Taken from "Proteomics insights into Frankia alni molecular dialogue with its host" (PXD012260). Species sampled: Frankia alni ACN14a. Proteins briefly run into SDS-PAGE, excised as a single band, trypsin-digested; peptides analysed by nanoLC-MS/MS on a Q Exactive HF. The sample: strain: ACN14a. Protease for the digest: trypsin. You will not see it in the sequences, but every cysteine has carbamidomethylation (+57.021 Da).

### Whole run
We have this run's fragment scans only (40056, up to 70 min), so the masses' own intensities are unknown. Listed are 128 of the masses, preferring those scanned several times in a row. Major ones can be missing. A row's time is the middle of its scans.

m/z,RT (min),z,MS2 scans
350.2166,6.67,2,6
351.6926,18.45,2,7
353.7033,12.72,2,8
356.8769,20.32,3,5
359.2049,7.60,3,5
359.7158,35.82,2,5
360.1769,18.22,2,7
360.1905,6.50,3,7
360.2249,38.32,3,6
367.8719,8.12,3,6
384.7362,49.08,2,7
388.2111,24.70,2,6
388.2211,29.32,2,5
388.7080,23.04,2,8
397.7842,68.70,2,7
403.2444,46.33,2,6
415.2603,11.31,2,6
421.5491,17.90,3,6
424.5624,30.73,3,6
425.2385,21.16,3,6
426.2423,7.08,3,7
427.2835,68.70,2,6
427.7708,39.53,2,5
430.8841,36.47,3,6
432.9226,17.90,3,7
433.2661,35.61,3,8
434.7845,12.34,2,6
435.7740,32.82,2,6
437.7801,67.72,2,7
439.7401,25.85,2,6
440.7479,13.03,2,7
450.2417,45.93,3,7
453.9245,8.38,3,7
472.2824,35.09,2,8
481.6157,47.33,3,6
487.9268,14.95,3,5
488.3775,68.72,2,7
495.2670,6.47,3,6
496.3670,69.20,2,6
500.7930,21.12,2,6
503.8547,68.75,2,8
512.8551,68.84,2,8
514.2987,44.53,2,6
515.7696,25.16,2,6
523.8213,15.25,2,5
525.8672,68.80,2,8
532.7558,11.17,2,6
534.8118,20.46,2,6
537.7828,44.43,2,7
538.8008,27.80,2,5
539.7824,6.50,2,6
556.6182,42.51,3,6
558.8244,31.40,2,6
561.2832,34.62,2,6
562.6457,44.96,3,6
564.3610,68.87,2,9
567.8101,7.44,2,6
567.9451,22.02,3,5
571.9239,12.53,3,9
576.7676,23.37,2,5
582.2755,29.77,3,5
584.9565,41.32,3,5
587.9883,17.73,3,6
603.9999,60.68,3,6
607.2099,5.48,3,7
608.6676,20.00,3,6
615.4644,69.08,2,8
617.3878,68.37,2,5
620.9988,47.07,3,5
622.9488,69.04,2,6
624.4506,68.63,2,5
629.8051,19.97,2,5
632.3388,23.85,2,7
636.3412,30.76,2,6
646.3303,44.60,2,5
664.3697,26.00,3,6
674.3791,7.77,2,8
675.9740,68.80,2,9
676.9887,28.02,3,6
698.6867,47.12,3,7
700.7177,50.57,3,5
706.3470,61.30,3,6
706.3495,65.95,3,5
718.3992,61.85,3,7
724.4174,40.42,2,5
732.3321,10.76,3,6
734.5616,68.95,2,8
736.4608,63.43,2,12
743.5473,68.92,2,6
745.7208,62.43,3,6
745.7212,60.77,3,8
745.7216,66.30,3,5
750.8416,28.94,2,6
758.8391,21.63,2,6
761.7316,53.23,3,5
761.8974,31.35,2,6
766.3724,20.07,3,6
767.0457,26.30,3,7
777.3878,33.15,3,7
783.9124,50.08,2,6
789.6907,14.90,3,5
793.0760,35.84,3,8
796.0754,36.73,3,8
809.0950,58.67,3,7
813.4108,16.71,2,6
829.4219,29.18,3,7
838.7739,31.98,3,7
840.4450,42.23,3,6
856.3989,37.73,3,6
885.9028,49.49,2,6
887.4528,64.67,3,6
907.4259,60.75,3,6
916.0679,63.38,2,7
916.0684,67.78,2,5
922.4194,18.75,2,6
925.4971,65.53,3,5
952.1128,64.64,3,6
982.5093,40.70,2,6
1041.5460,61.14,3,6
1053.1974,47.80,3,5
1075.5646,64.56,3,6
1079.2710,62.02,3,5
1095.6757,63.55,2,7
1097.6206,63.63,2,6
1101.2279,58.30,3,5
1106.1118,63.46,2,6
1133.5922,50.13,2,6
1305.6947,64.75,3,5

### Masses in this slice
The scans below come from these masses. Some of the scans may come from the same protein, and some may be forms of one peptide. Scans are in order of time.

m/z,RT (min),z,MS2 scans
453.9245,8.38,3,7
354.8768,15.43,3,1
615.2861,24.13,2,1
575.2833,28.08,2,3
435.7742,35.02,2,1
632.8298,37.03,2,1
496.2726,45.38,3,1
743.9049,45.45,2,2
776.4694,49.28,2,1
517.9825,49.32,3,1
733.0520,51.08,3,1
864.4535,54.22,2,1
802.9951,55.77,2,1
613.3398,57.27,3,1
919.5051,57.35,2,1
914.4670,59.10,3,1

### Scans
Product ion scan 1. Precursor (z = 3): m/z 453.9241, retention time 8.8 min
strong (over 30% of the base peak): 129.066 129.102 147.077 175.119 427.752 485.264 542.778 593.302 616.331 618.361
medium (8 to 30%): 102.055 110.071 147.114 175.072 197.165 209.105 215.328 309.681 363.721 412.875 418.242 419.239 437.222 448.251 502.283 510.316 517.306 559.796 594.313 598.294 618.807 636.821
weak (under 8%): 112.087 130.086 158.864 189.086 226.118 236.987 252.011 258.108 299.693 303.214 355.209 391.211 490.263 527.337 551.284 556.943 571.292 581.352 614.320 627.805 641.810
Peak assignments: none
Potential peptides: none found

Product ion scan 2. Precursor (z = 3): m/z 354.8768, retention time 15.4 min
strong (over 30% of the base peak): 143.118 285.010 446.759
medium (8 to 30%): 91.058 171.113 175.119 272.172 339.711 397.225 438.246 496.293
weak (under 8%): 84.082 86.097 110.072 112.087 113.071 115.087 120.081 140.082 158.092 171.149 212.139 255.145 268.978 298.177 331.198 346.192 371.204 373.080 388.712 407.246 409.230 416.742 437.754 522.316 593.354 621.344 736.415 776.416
Peak assignments: 175.12 y1 +R; 272.17 y2 +P; 409.23 y3 +H; 522.32 y4 +L; 339.71 y5^2 +R; 397.23 y6^2 +D; 446.76 y7^2 +V; 298.18 y7^3; 496.29 y8^2 +V; 171.11 b2 +AV; 158.09 y1-NH3; 255.15 y2-NH3; 331.20 y5-NH3^2; 776.42 y6-NH3; 388.71 y6-NH3^2; 437.75 y7-H2O^2; 438.25 y7-NH3^2; 143.12 a2; 371.20 internal VDR; 86.10 Imm-L/I; 110.07 Imm-H; 112.09 Imm-R-NH3
Potential peptides: {"AVVDRLHPR": "confident, 99%"}

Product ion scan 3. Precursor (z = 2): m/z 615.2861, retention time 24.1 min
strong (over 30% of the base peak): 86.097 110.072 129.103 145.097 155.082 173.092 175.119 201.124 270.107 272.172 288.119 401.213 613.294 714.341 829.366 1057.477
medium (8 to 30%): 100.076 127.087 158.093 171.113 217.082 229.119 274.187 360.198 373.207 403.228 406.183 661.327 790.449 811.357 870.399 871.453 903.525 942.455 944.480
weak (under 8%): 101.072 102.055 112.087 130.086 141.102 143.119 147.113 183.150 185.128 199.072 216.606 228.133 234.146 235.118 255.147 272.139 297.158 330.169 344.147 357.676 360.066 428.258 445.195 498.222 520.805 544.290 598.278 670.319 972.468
Peak assignments: 175.12 y1 +R; 272.17 y2 +P; 401.21 y3 +E; 613.29 y5 +PD; 357.68 y6^2 +T; 942.46 y8 +LD; 1057.48 y9 +D; 173.09 b2 +AT; 288.12 b3 +D; 714.34 b7; 829.37 b8 +D; 158.09 y1-NH3; 255.15 y2-NH3; 406.18 y7-H2O^2; 155.08 b2-H2O; 270.11 b3-H2O; 498.22 b5-H2O; 811.36 b8-H2O; 145.10 a2; 199.07 internal TD-H2O; 201.12 internal DL-CO; 217.08 internal TD; 229.12 internal DL; 344.15 internal DLD; 445.20 internal TDLD; 86.10 Imm-L/I; 102.06 Imm-E; 112.09 Imm-R-NH3
Potential peptides: {"ATDLDTPDEPR": "confident, 99%"}

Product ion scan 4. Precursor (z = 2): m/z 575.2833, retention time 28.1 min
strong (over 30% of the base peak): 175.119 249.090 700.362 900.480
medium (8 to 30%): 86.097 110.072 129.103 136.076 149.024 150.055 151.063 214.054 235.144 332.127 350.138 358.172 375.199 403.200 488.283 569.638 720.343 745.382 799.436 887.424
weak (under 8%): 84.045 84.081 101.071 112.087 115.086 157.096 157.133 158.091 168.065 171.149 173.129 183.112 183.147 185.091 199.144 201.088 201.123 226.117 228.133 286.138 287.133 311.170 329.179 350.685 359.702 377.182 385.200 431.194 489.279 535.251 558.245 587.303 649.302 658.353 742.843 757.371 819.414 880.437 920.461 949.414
Peak assignments: 175.12 y1 +R; 488.28 y4 +AIE; 700.36 y6 +PD; 350.69 y6^2; 799.44 y7 +V; 900.48 y8 +T; 249.09 b2 +TM[+15.9949]; 350.14 b3 +T; 158.09 y1-NH3; 287.13 y2-NH3; 185.09 b2-CH4SO; 286.14 b3-CH4SO; 332.13 b3-H2O; 431.19 b4-H2O; 173.13 internal TV-CO; 183.11 internal TV-H2O; 201.12 internal TV; 84.05 Imm-E-H2O; 86.10 Imm-L/I; 112.09 Imm-R-NH3
Potential peptides: {"TM[+15.9949]TVPDAIER at M+1": "confident, 98%"}

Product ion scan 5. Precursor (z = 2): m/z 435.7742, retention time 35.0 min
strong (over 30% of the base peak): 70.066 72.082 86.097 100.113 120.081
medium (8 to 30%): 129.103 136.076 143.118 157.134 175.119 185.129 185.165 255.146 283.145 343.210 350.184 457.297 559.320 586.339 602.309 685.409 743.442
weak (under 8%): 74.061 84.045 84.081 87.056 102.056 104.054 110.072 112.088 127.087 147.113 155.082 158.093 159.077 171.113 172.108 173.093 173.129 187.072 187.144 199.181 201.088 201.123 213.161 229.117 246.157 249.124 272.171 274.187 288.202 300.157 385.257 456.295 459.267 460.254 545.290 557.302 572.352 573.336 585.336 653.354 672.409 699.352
Peak assignments: 175.12 y1 +R; 288.20 y2 +L; 456.30 y4 +PA; 385.26 y7^2 +LTV; 158.09 y1-NH3; 74.06 a1; 187.14 a2; 70.07 Imm-P; 72.08 Imm-V; 86.10 Imm-L/I; 112.09 Imm-R-NH3
Potential peptides: {"TLTVPALR": "likely, 65%"}

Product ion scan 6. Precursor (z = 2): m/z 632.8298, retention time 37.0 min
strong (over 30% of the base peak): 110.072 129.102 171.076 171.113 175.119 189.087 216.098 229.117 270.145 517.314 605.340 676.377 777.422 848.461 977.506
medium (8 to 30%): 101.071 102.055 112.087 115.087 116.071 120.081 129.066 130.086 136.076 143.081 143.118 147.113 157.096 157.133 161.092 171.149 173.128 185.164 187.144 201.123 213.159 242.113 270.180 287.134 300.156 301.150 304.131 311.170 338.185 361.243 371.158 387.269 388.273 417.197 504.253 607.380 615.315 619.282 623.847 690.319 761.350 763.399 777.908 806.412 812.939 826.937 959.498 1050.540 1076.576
Peak assignments: 175.12 y1 +R; 605.34 y5; 676.38 y6 +A; 777.42 y7 +T; 848.46 y8 +A; 977.51 y9 +E; 1076.58 y10 +V; 189.09 b2 +ST; 417.20 b4 +VE; 959.50 y9-H2O; 171.08 b2-H2O; 270.15 b3-H2O; 161.09 a2; 173.13 internal TV-CO; 201.12 internal TV; 229.12 internal VE; 300.16 internal VEA; 102.06 Imm-E; 112.09 Imm-R-NH3; 120.08 Imm-F
Potential peptides: {"STVEATAPFVSR": "confident, 99%"}
Likely interfering peptide: TNAENEFVTIK [z=2] - 147.11 y1; 216.10 b2; 287.13 b3; 361.24 y3; 607.38 y5; 1050.54 y9

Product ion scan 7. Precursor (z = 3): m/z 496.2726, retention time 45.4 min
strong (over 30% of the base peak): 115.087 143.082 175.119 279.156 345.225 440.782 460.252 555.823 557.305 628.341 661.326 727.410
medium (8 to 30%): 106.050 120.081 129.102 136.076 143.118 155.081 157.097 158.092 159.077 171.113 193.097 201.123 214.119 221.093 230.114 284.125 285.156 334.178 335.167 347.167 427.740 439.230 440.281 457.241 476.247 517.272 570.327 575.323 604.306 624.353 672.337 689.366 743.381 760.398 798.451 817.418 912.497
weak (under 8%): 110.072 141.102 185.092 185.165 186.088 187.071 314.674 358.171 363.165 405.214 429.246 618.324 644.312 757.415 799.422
Peak assignments: 175.12 y1 +R; 345.23 y3 +AV; 460.25 y4 +D; 557.31 y5 +P; 279.16 y5^2; 628.34 y6 +A; 314.67 y6^2; 727.41 y7 +V; 798.45 y8 +A; 912.50 y9 +N; 143.08 b2 +AA; 363.17 b4 +GY; 476.25 b5 +L; 575.32 b6 +V; 689.37 b7 +N; 760.40 b8 +A; 158.09 y1-NH3; 672.34 b7-NH3; 115.09 a2; 143.12 internal AV-CO; 171.11 internal AV; 186.09 internal NA; 187.07 internal DA; 193.10 internal GY-CO; 214.12 internal VN; 221.09 internal GY; 284.13 internal APD; 285.16 internal VNA; 334.18 internal GYL; 405.21 internal AGYL; 136.08 Imm-Y
Potential peptides: {"AAGYLVNAVAPDAVR": "confident, 99%"}
Likely interfering peptide: TGAAGVIVGVGSGLGDR [z=3] - 159.08 b2; 230.11 b3; 347.17 y3; 358.17 b5; 457.24 b6; 517.27 y5; 570.33 b7; 604.31 y6; 661.33 y7; 817.42 y9

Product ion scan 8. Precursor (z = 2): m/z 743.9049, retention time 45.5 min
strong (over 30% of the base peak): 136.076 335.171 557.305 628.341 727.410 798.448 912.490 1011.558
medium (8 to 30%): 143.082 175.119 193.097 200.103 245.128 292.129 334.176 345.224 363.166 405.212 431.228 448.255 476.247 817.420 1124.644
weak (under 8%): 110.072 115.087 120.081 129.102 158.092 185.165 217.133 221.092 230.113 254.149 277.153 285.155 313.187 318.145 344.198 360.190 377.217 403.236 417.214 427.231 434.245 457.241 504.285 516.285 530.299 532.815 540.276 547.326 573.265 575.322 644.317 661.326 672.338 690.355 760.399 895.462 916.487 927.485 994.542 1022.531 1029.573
Same neutral mass as scan 7, at another charge and at about the same time. Shared peaks include scan 7's b8, y1, y3, y5, y6, y7, y8 and y9.
Peak assignments: 175.12 y1 +R; 345.22 y3 +AV; 557.31 y5 +PD; 628.34 y6 +A; 727.41 y7 +V; 798.45 y8 +A; 912.49 y9 +N; 1011.56 y10 +V; 1124.64 y11 +L; 143.08 b2 +AA; 200.10 b3 +G; 363.17 b4 +Y; 476.25 b5 +L; 575.32 b6 +V; 760.40 b8 +NA; 158.09 y1-NH3; 540.28 y5-NH3; 895.46 y9-NH3; 672.34 b7-NH3; 115.09 a2; 335.17 a4; 448.26 a5; 547.33 a6; 193.10 internal GY-CO; 221.09 internal GY; 277.15 internal YL; 285.16 internal VNA; 292.13 internal AGY; 334.18 internal GYL; 405.21 internal AGYL; 136.08 Imm-Y
Potential peptides: {"AAGYLVNAVAPDAVR": "confident, 99%"}

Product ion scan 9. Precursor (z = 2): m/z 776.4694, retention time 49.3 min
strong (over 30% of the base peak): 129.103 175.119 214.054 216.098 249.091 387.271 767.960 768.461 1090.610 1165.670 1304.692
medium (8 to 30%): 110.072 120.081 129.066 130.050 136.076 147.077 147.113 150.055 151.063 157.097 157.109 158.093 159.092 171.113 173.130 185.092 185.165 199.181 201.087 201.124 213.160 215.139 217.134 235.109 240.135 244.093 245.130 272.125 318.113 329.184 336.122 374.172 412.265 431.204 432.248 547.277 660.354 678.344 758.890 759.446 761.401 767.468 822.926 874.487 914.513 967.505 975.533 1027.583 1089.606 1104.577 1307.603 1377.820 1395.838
Peak assignments: 175.12 y1 +R; 387.27 y3 +LV; 914.51 y9; 1027.58 y10 +L; 1395.84 y14; 412.27 b4; 1165.67 b12; 1377.82 b14 +LV; 157.11 y1-H2O; 158.09 y1-NH3; 767.47 p-H2O^2; 767.96 p-NH3^2; 768.46 p-NH3^2 isotope
Potential peptides: {"RAALILGAGVQDLVR": "probable, 90%"}
Likely interfering peptide: TM[+15.9949]SLETLTLDDAVK [z=2] - 147.11 y1; 249.09 b2; 336.12 b3; 432.25 y4; 660.35 y6; 761.40 y7; 874.49 y8; 975.53 y9; 1104.58 y10; 1304.69 y12; 1307.60 b12

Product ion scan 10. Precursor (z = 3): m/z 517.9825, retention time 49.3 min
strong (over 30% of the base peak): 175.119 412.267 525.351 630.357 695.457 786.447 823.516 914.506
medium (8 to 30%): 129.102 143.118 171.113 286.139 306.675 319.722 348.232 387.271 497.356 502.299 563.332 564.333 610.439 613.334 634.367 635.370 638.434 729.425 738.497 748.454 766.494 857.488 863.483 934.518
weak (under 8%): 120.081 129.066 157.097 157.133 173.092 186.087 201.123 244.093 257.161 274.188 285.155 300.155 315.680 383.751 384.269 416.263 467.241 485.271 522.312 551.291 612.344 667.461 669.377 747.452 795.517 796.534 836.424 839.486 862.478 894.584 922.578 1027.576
Same neutral mass as scan 9, in a different charge state and at about the same time. Recurring here: that scan's b4, y1, y3 and y9.
Peak assignments: 175.12 y1 +R; 274.19 y2 +V; 387.27 y3 +L; 502.30 y4 +D; 630.36 y5 +Q; 315.68 y5^2; 729.43 y6 +V; 786.45 y7 +G; 857.49 y8 +A; 914.51 y9 +G; 412.27 b4; 525.35 b5 +I; 638.43 b6 +L; 319.72 b6^2; 695.46 b7 +G; 348.23 b7^2; 766.49 b8 +A; 383.75 b8^2; 823.52 b9 +G; 922.58 b10 +V; 257.16 y2-NH3; 485.27 y4-NH3; 612.34 y5-H2O; 613.33 y5-NH3; 306.68 y5-H2O^2; 384.27 a4; 497.36 a5; 610.44 a6; 667.46 a7; 738.50 a8; 795.52 a9; 894.58 a10; 129.07 internal GA; 129.10 internal GV-CO; 157.10 internal GV; 186.09 internal GAG; 244.09 internal QD; 285.16 internal GVQ
Potential peptides: {"RAALILGAGVQDLVR": "confident, 99%"}
Likely interfering peptide: VADLAFGLAR [z=2] - 171.11 b2; 286.14 b3; 416.26 y4; 563.33 y5; 634.37 y6; 747.45 y7; 862.48 y8

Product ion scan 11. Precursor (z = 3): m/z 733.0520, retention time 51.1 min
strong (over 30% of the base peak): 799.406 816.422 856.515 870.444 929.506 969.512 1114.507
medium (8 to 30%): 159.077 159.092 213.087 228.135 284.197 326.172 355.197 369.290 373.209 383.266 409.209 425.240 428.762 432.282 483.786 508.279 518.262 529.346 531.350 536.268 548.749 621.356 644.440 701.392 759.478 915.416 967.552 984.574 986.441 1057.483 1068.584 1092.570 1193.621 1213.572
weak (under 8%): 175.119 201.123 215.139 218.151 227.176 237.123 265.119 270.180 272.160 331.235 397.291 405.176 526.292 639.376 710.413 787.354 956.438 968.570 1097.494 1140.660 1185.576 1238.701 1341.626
Peak assignments: 218.15 y2 +AK; 331.24 y3 +L; 432.28 y4 +T; 531.35 y5 +V; 644.44 y6 +I; 856.52 y8 +PD; 428.76 y8^2; 984.57 y9 +Q; 1140.66 y11 +GV; 159.08 b2 +TG; 787.35 b7; 915.42 b8 +Q; 986.44 b9 +A; 1057.48 b10 +A; 1114.51 b11 +G; 1213.57 b12 +V; 1341.63 b13 +Q; 201.12 y2-NH3; 967.55 y9-NH3; 483.79 y9-H2O^2; 1097.49 b11-NH3; 548.75 b11-H2O^2; 1185.58 a12; 213.09 internal PD; 215.14 internal TL; 228.14 internal VQ; 326.17 internal PDI; 425.24 internal PDIV; 639.38 internal PDIVTL; 159.09 Imm-W
Potential peptides: {"TGSWFAHQAAGVQPDIVTLAK": "confident, 99%"}

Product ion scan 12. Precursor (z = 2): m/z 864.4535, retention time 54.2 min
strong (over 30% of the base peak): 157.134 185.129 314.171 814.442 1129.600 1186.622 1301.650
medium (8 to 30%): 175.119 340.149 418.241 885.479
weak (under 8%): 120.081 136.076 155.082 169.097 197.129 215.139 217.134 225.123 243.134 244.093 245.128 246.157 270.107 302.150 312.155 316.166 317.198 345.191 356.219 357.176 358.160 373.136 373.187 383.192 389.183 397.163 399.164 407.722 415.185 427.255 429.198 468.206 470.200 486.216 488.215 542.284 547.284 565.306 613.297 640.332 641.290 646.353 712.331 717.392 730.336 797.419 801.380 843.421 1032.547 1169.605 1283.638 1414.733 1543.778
Peak assignments: 175.12 y1 +R; 246.16 y2 +A; 418.24 y4 +TA; 547.28 y5 +E; 646.35 y6 +V; 717.39 y7 +A; 814.44 y8 +P; 407.72 y8^2; 885.48 y9 +A; 1032.55 y10 +F; 1129.60 y11 +P; 565.31 y11^2; 1186.62 y12 +G; 1301.65 y13 +D; 1414.73 y14 +L; 1543.78 y15 +E; 185.13 b2 +AI; 314.17 b3 +E; 427.26 b4 +L; 542.28 b5 +D; 843.42 b8 +GPF; 797.42 y8-NH3; 1169.61 y12-NH3; 1283.64 y13-H2O; 157.13 a2; 155.08 internal GP; 169.10 internal AP; 215.14 internal IE-CO; 217.13 internal PF-CO; 225.12 internal IE-H2O; 243.13 internal IE; 245.13 internal PF; 270.11 internal DGP; 302.15 internal GPF; 316.17 internal PFA; 340.15 internal ELD-H2O; 356.22 internal IEL; 358.16 internal ELD; 373.19 internal GPFA; 383.19 internal LDGP; 415.19 internal ELDG; 120.08 Imm-F
Potential peptides: {"AIELDGPFAPAVETAAR": "confident, 99%"}

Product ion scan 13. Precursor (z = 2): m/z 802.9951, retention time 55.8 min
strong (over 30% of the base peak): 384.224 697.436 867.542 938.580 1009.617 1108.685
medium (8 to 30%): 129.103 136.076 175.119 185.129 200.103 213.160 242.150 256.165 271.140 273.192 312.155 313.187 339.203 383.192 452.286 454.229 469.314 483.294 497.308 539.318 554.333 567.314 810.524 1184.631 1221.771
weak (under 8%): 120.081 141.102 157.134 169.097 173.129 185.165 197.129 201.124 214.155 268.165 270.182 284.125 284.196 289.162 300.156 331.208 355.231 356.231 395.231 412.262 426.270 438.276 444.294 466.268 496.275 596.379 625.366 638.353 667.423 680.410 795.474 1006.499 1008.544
Peak assignments: 175.12 y1 +R; 331.21 y3 +GV; 444.29 y4 +I; 697.44 y7 +PGV; 810.52 y8 +I; 867.54 y9 +G; 938.58 y10 +A; 1009.62 y11 +A; 1108.69 y12 +V; 1221.77 y13 +I; 185.13 b2 +LA; 256.17 b3 +A; 384.22 b4 +Q; 497.31 b5 +I; 596.38 b6 +V; 795.47 b9 +AAG; 680.41 y7-NH3; 157.13 a2; 356.23 a4; 469.31 a5; 185.17 internal IV-CO; 200.10 internal AQ; 213.16 internal IV; 214.16 internal QI-CO; 242.15 internal QI; 268.17 internal GIP; 270.18 internal GVI; 271.14 internal AAQ; 284.20 internal IVA; 313.19 internal AQI; 339.20 internal AGIP
Potential peptides: {"LAAQIVAAGIPGVIGVR": "confident, 99%"}

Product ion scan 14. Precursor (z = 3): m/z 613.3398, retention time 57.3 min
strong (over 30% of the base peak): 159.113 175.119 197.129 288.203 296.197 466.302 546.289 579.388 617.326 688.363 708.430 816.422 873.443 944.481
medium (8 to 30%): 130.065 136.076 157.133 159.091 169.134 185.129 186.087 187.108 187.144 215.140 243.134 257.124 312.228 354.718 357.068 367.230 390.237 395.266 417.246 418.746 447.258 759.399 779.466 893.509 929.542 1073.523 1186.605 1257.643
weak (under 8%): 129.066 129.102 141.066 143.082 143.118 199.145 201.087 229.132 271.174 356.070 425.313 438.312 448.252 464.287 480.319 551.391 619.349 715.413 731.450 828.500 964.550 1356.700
Peak assignments: 175.12 y1 +R; 288.20 y2 +L; 417.25 y3 +E; 546.29 y4 +E; 617.33 y5 +A; 688.36 y6 +A; 759.40 y7 +A; 816.42 y8 +G; 873.44 y9 +G; 944.48 y10 +A; 1073.52 y11 +E; 1186.61 y12 +L; 1257.64 y13 +A; 187.11 b2 +SV; 271.17 y2-NH3; 464.29 b5-H2O; 159.11 a2; 129.07 internal AG; 143.08 internal AA; 157.13 internal AL-CO; 169.13 internal VP-CO; 185.13 internal AL; 186.09 internal AGG; 197.13 internal VP; 199.15 internal VV; 201.09 internal EA; 215.14 internal LE-CO; 243.13 internal LE; 257.12 internal AGGA; 296.20 internal VPV; 395.27 internal VPVV; 466.30 internal PVVVA; 579.39 internal PVVVAL
Potential peptides: {"SVPVVVALEAGGAAAEELR": "confident, 99%"}

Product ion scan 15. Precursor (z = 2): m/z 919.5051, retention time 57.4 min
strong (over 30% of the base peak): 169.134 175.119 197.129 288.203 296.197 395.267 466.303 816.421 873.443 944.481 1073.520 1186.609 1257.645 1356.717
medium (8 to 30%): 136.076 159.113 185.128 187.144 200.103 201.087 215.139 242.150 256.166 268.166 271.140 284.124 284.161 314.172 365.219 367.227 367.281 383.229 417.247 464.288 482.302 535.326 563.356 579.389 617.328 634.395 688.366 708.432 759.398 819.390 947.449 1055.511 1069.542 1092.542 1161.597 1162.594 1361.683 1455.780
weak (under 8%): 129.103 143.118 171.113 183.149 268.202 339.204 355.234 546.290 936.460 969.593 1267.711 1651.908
Same neutral mass as scan 14, in a different charge state and at about the same time. Shared peaks include scan 14's y6, y7, y8, y9, y10, y11, y12 and y13.
Peak assignments: 175.12 y1 +R; 288.20 y2 +L; 417.25 y3 +E; 546.29 y4 +E; 617.33 y5 +A; 688.37 y6 +A; 759.40 y7 +A; 816.42 y8 +G; 873.44 y9 +G; 944.48 y10 +A; 1073.52 y11 +E; 1186.61 y12 +L; 1257.65 y13 +A; 1356.72 y14 +V; 1455.78 y15 +V; 1651.91 y17 +PV; 284.16 b3 +SVP; 383.23 b4 +V; 482.30 b5 +V; 1055.51 y11-H2O; 365.22 b4-H2O; 464.29 b5-H2O; 563.36 b6-H2O; 634.40 b7-H2O; 159.11 a2; 256.17 a3; 355.23 a4; 143.12 internal VA-CO; 169.13 internal VP-CO; 171.11 internal VA; 185.13 internal AL; 197.13 internal VP; 200.10 internal GAA; 201.09 internal EA; 271.14 internal GAAA; 296.20 internal VPV; 314.17 internal ALE; 395.27 internal VPVV; 466.30 internal PVVVA; 579.39 internal PVVVAL
Potential peptides: {"SVPVVVALEAGGAAAEELR": "confident, 99%"}

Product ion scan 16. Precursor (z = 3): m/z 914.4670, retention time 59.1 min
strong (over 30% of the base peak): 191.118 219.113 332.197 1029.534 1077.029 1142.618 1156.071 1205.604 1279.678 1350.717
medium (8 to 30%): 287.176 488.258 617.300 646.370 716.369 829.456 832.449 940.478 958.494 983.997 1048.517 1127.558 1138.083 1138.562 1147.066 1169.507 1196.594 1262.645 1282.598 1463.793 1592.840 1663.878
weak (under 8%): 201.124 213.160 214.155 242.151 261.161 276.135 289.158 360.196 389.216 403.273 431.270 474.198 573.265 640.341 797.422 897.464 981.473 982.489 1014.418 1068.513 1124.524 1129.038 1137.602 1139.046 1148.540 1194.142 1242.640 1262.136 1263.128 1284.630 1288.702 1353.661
Peak assignments: 289.16 y3 +GGR; 360.20 y4 +A; 488.26 y5 +Q; 617.30 y6 +E; 716.37 y7 +V; 829.46 y8 +L; 958.49 y9 +E; 1029.53 y10 +A; 1142.62 y11 +I; 1279.68 y12 +H; 640.34 y12^2; 1350.72 y13 +A; 1463.79 y14 +L; 1592.84 y15 +E; 1663.88 y16 +A; 832.45 y16^2; 940.48 y18^2 +SE; 984.00 y19^2 +S; 1048.52 y20^2 +E; 1077.03 y21^2 +G; 1156.07 y23^2 +GT; 1205.60 y24^2 +V; 1262.14 y25^2 +L; 219.11 b2 +AF; 332.20 b3 +L; 431.27 b4 +V; 1127.56 b22^2; 1262.65 y12-NH3; 1068.51 y21-NH3^2; 1147.07 y23-H2O^2; 1196.59 y24-H2O^2; 191.12 a2; 403.27 a4; 213.16 internal LV; 261.16 internal FL
Potential peptides: {"AFLVGTGESSEAELAHIAELVEQAGGR": "confident, 99%"}

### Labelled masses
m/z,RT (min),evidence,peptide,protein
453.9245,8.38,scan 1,unassigned,-
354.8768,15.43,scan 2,AVVDRLHPR,fppS
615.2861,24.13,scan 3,ATDLDTPDEPR,"Acetyltransferase, GnaT family (Q0RT90)"
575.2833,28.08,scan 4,TM[+15.9949]TVPDAIER at M+1,fppS
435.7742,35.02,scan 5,TLTVPALR (uncertain),"fppS, if the peptide is right"
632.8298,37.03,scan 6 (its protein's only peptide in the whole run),STVEATAPFVSR,FAD-binding PCMH-type domain-containing protein (Q0RUK8) (rests on one peptide)
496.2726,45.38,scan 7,AAGYLVNAVAPDAVR,argD
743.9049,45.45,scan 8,AAGYLVNAVAPDAVR,argD
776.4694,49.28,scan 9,RAALILGAGVQDLVR,fppS
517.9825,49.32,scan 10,RAALILGAGVQDLVR,fppS
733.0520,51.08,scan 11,TGSWFAHQAAGVQPDIVTLAK,argD
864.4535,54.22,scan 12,AIELDGPFAPAVETAAR,argD
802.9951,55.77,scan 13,LAAQIVAAGIPGVIGVR,argD
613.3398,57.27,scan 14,SVPVVVALEAGGAAAEELR,fppS
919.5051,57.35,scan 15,SVPVVVALEAGGAAAEELR,fppS
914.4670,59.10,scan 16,AFLVGTGESSEAELAHIAELVEQAGGR,fppS

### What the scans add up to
- Scans 2, 4, 9, 10, 14, 15 and 16: 5 peptides of Geranylgeranyl pyrophosphate synthetase (GGPP synthetase) (GGPPSASE) (Geranylgeranyl diphosphate synthase) (fppS, Q0RQT4). These scans cover residues 2-11, 22-30, 143-157 and 250-295 of its 338 residues. Scan 5 may belong here too.
- Scans 7, 8, 11, 12 and 13: 4 peptides of Acetylornithine aminotransferase (argD, Q0RFA9). These scans cover residues 235-255, 318-334 and 341-372 of its 413 residues.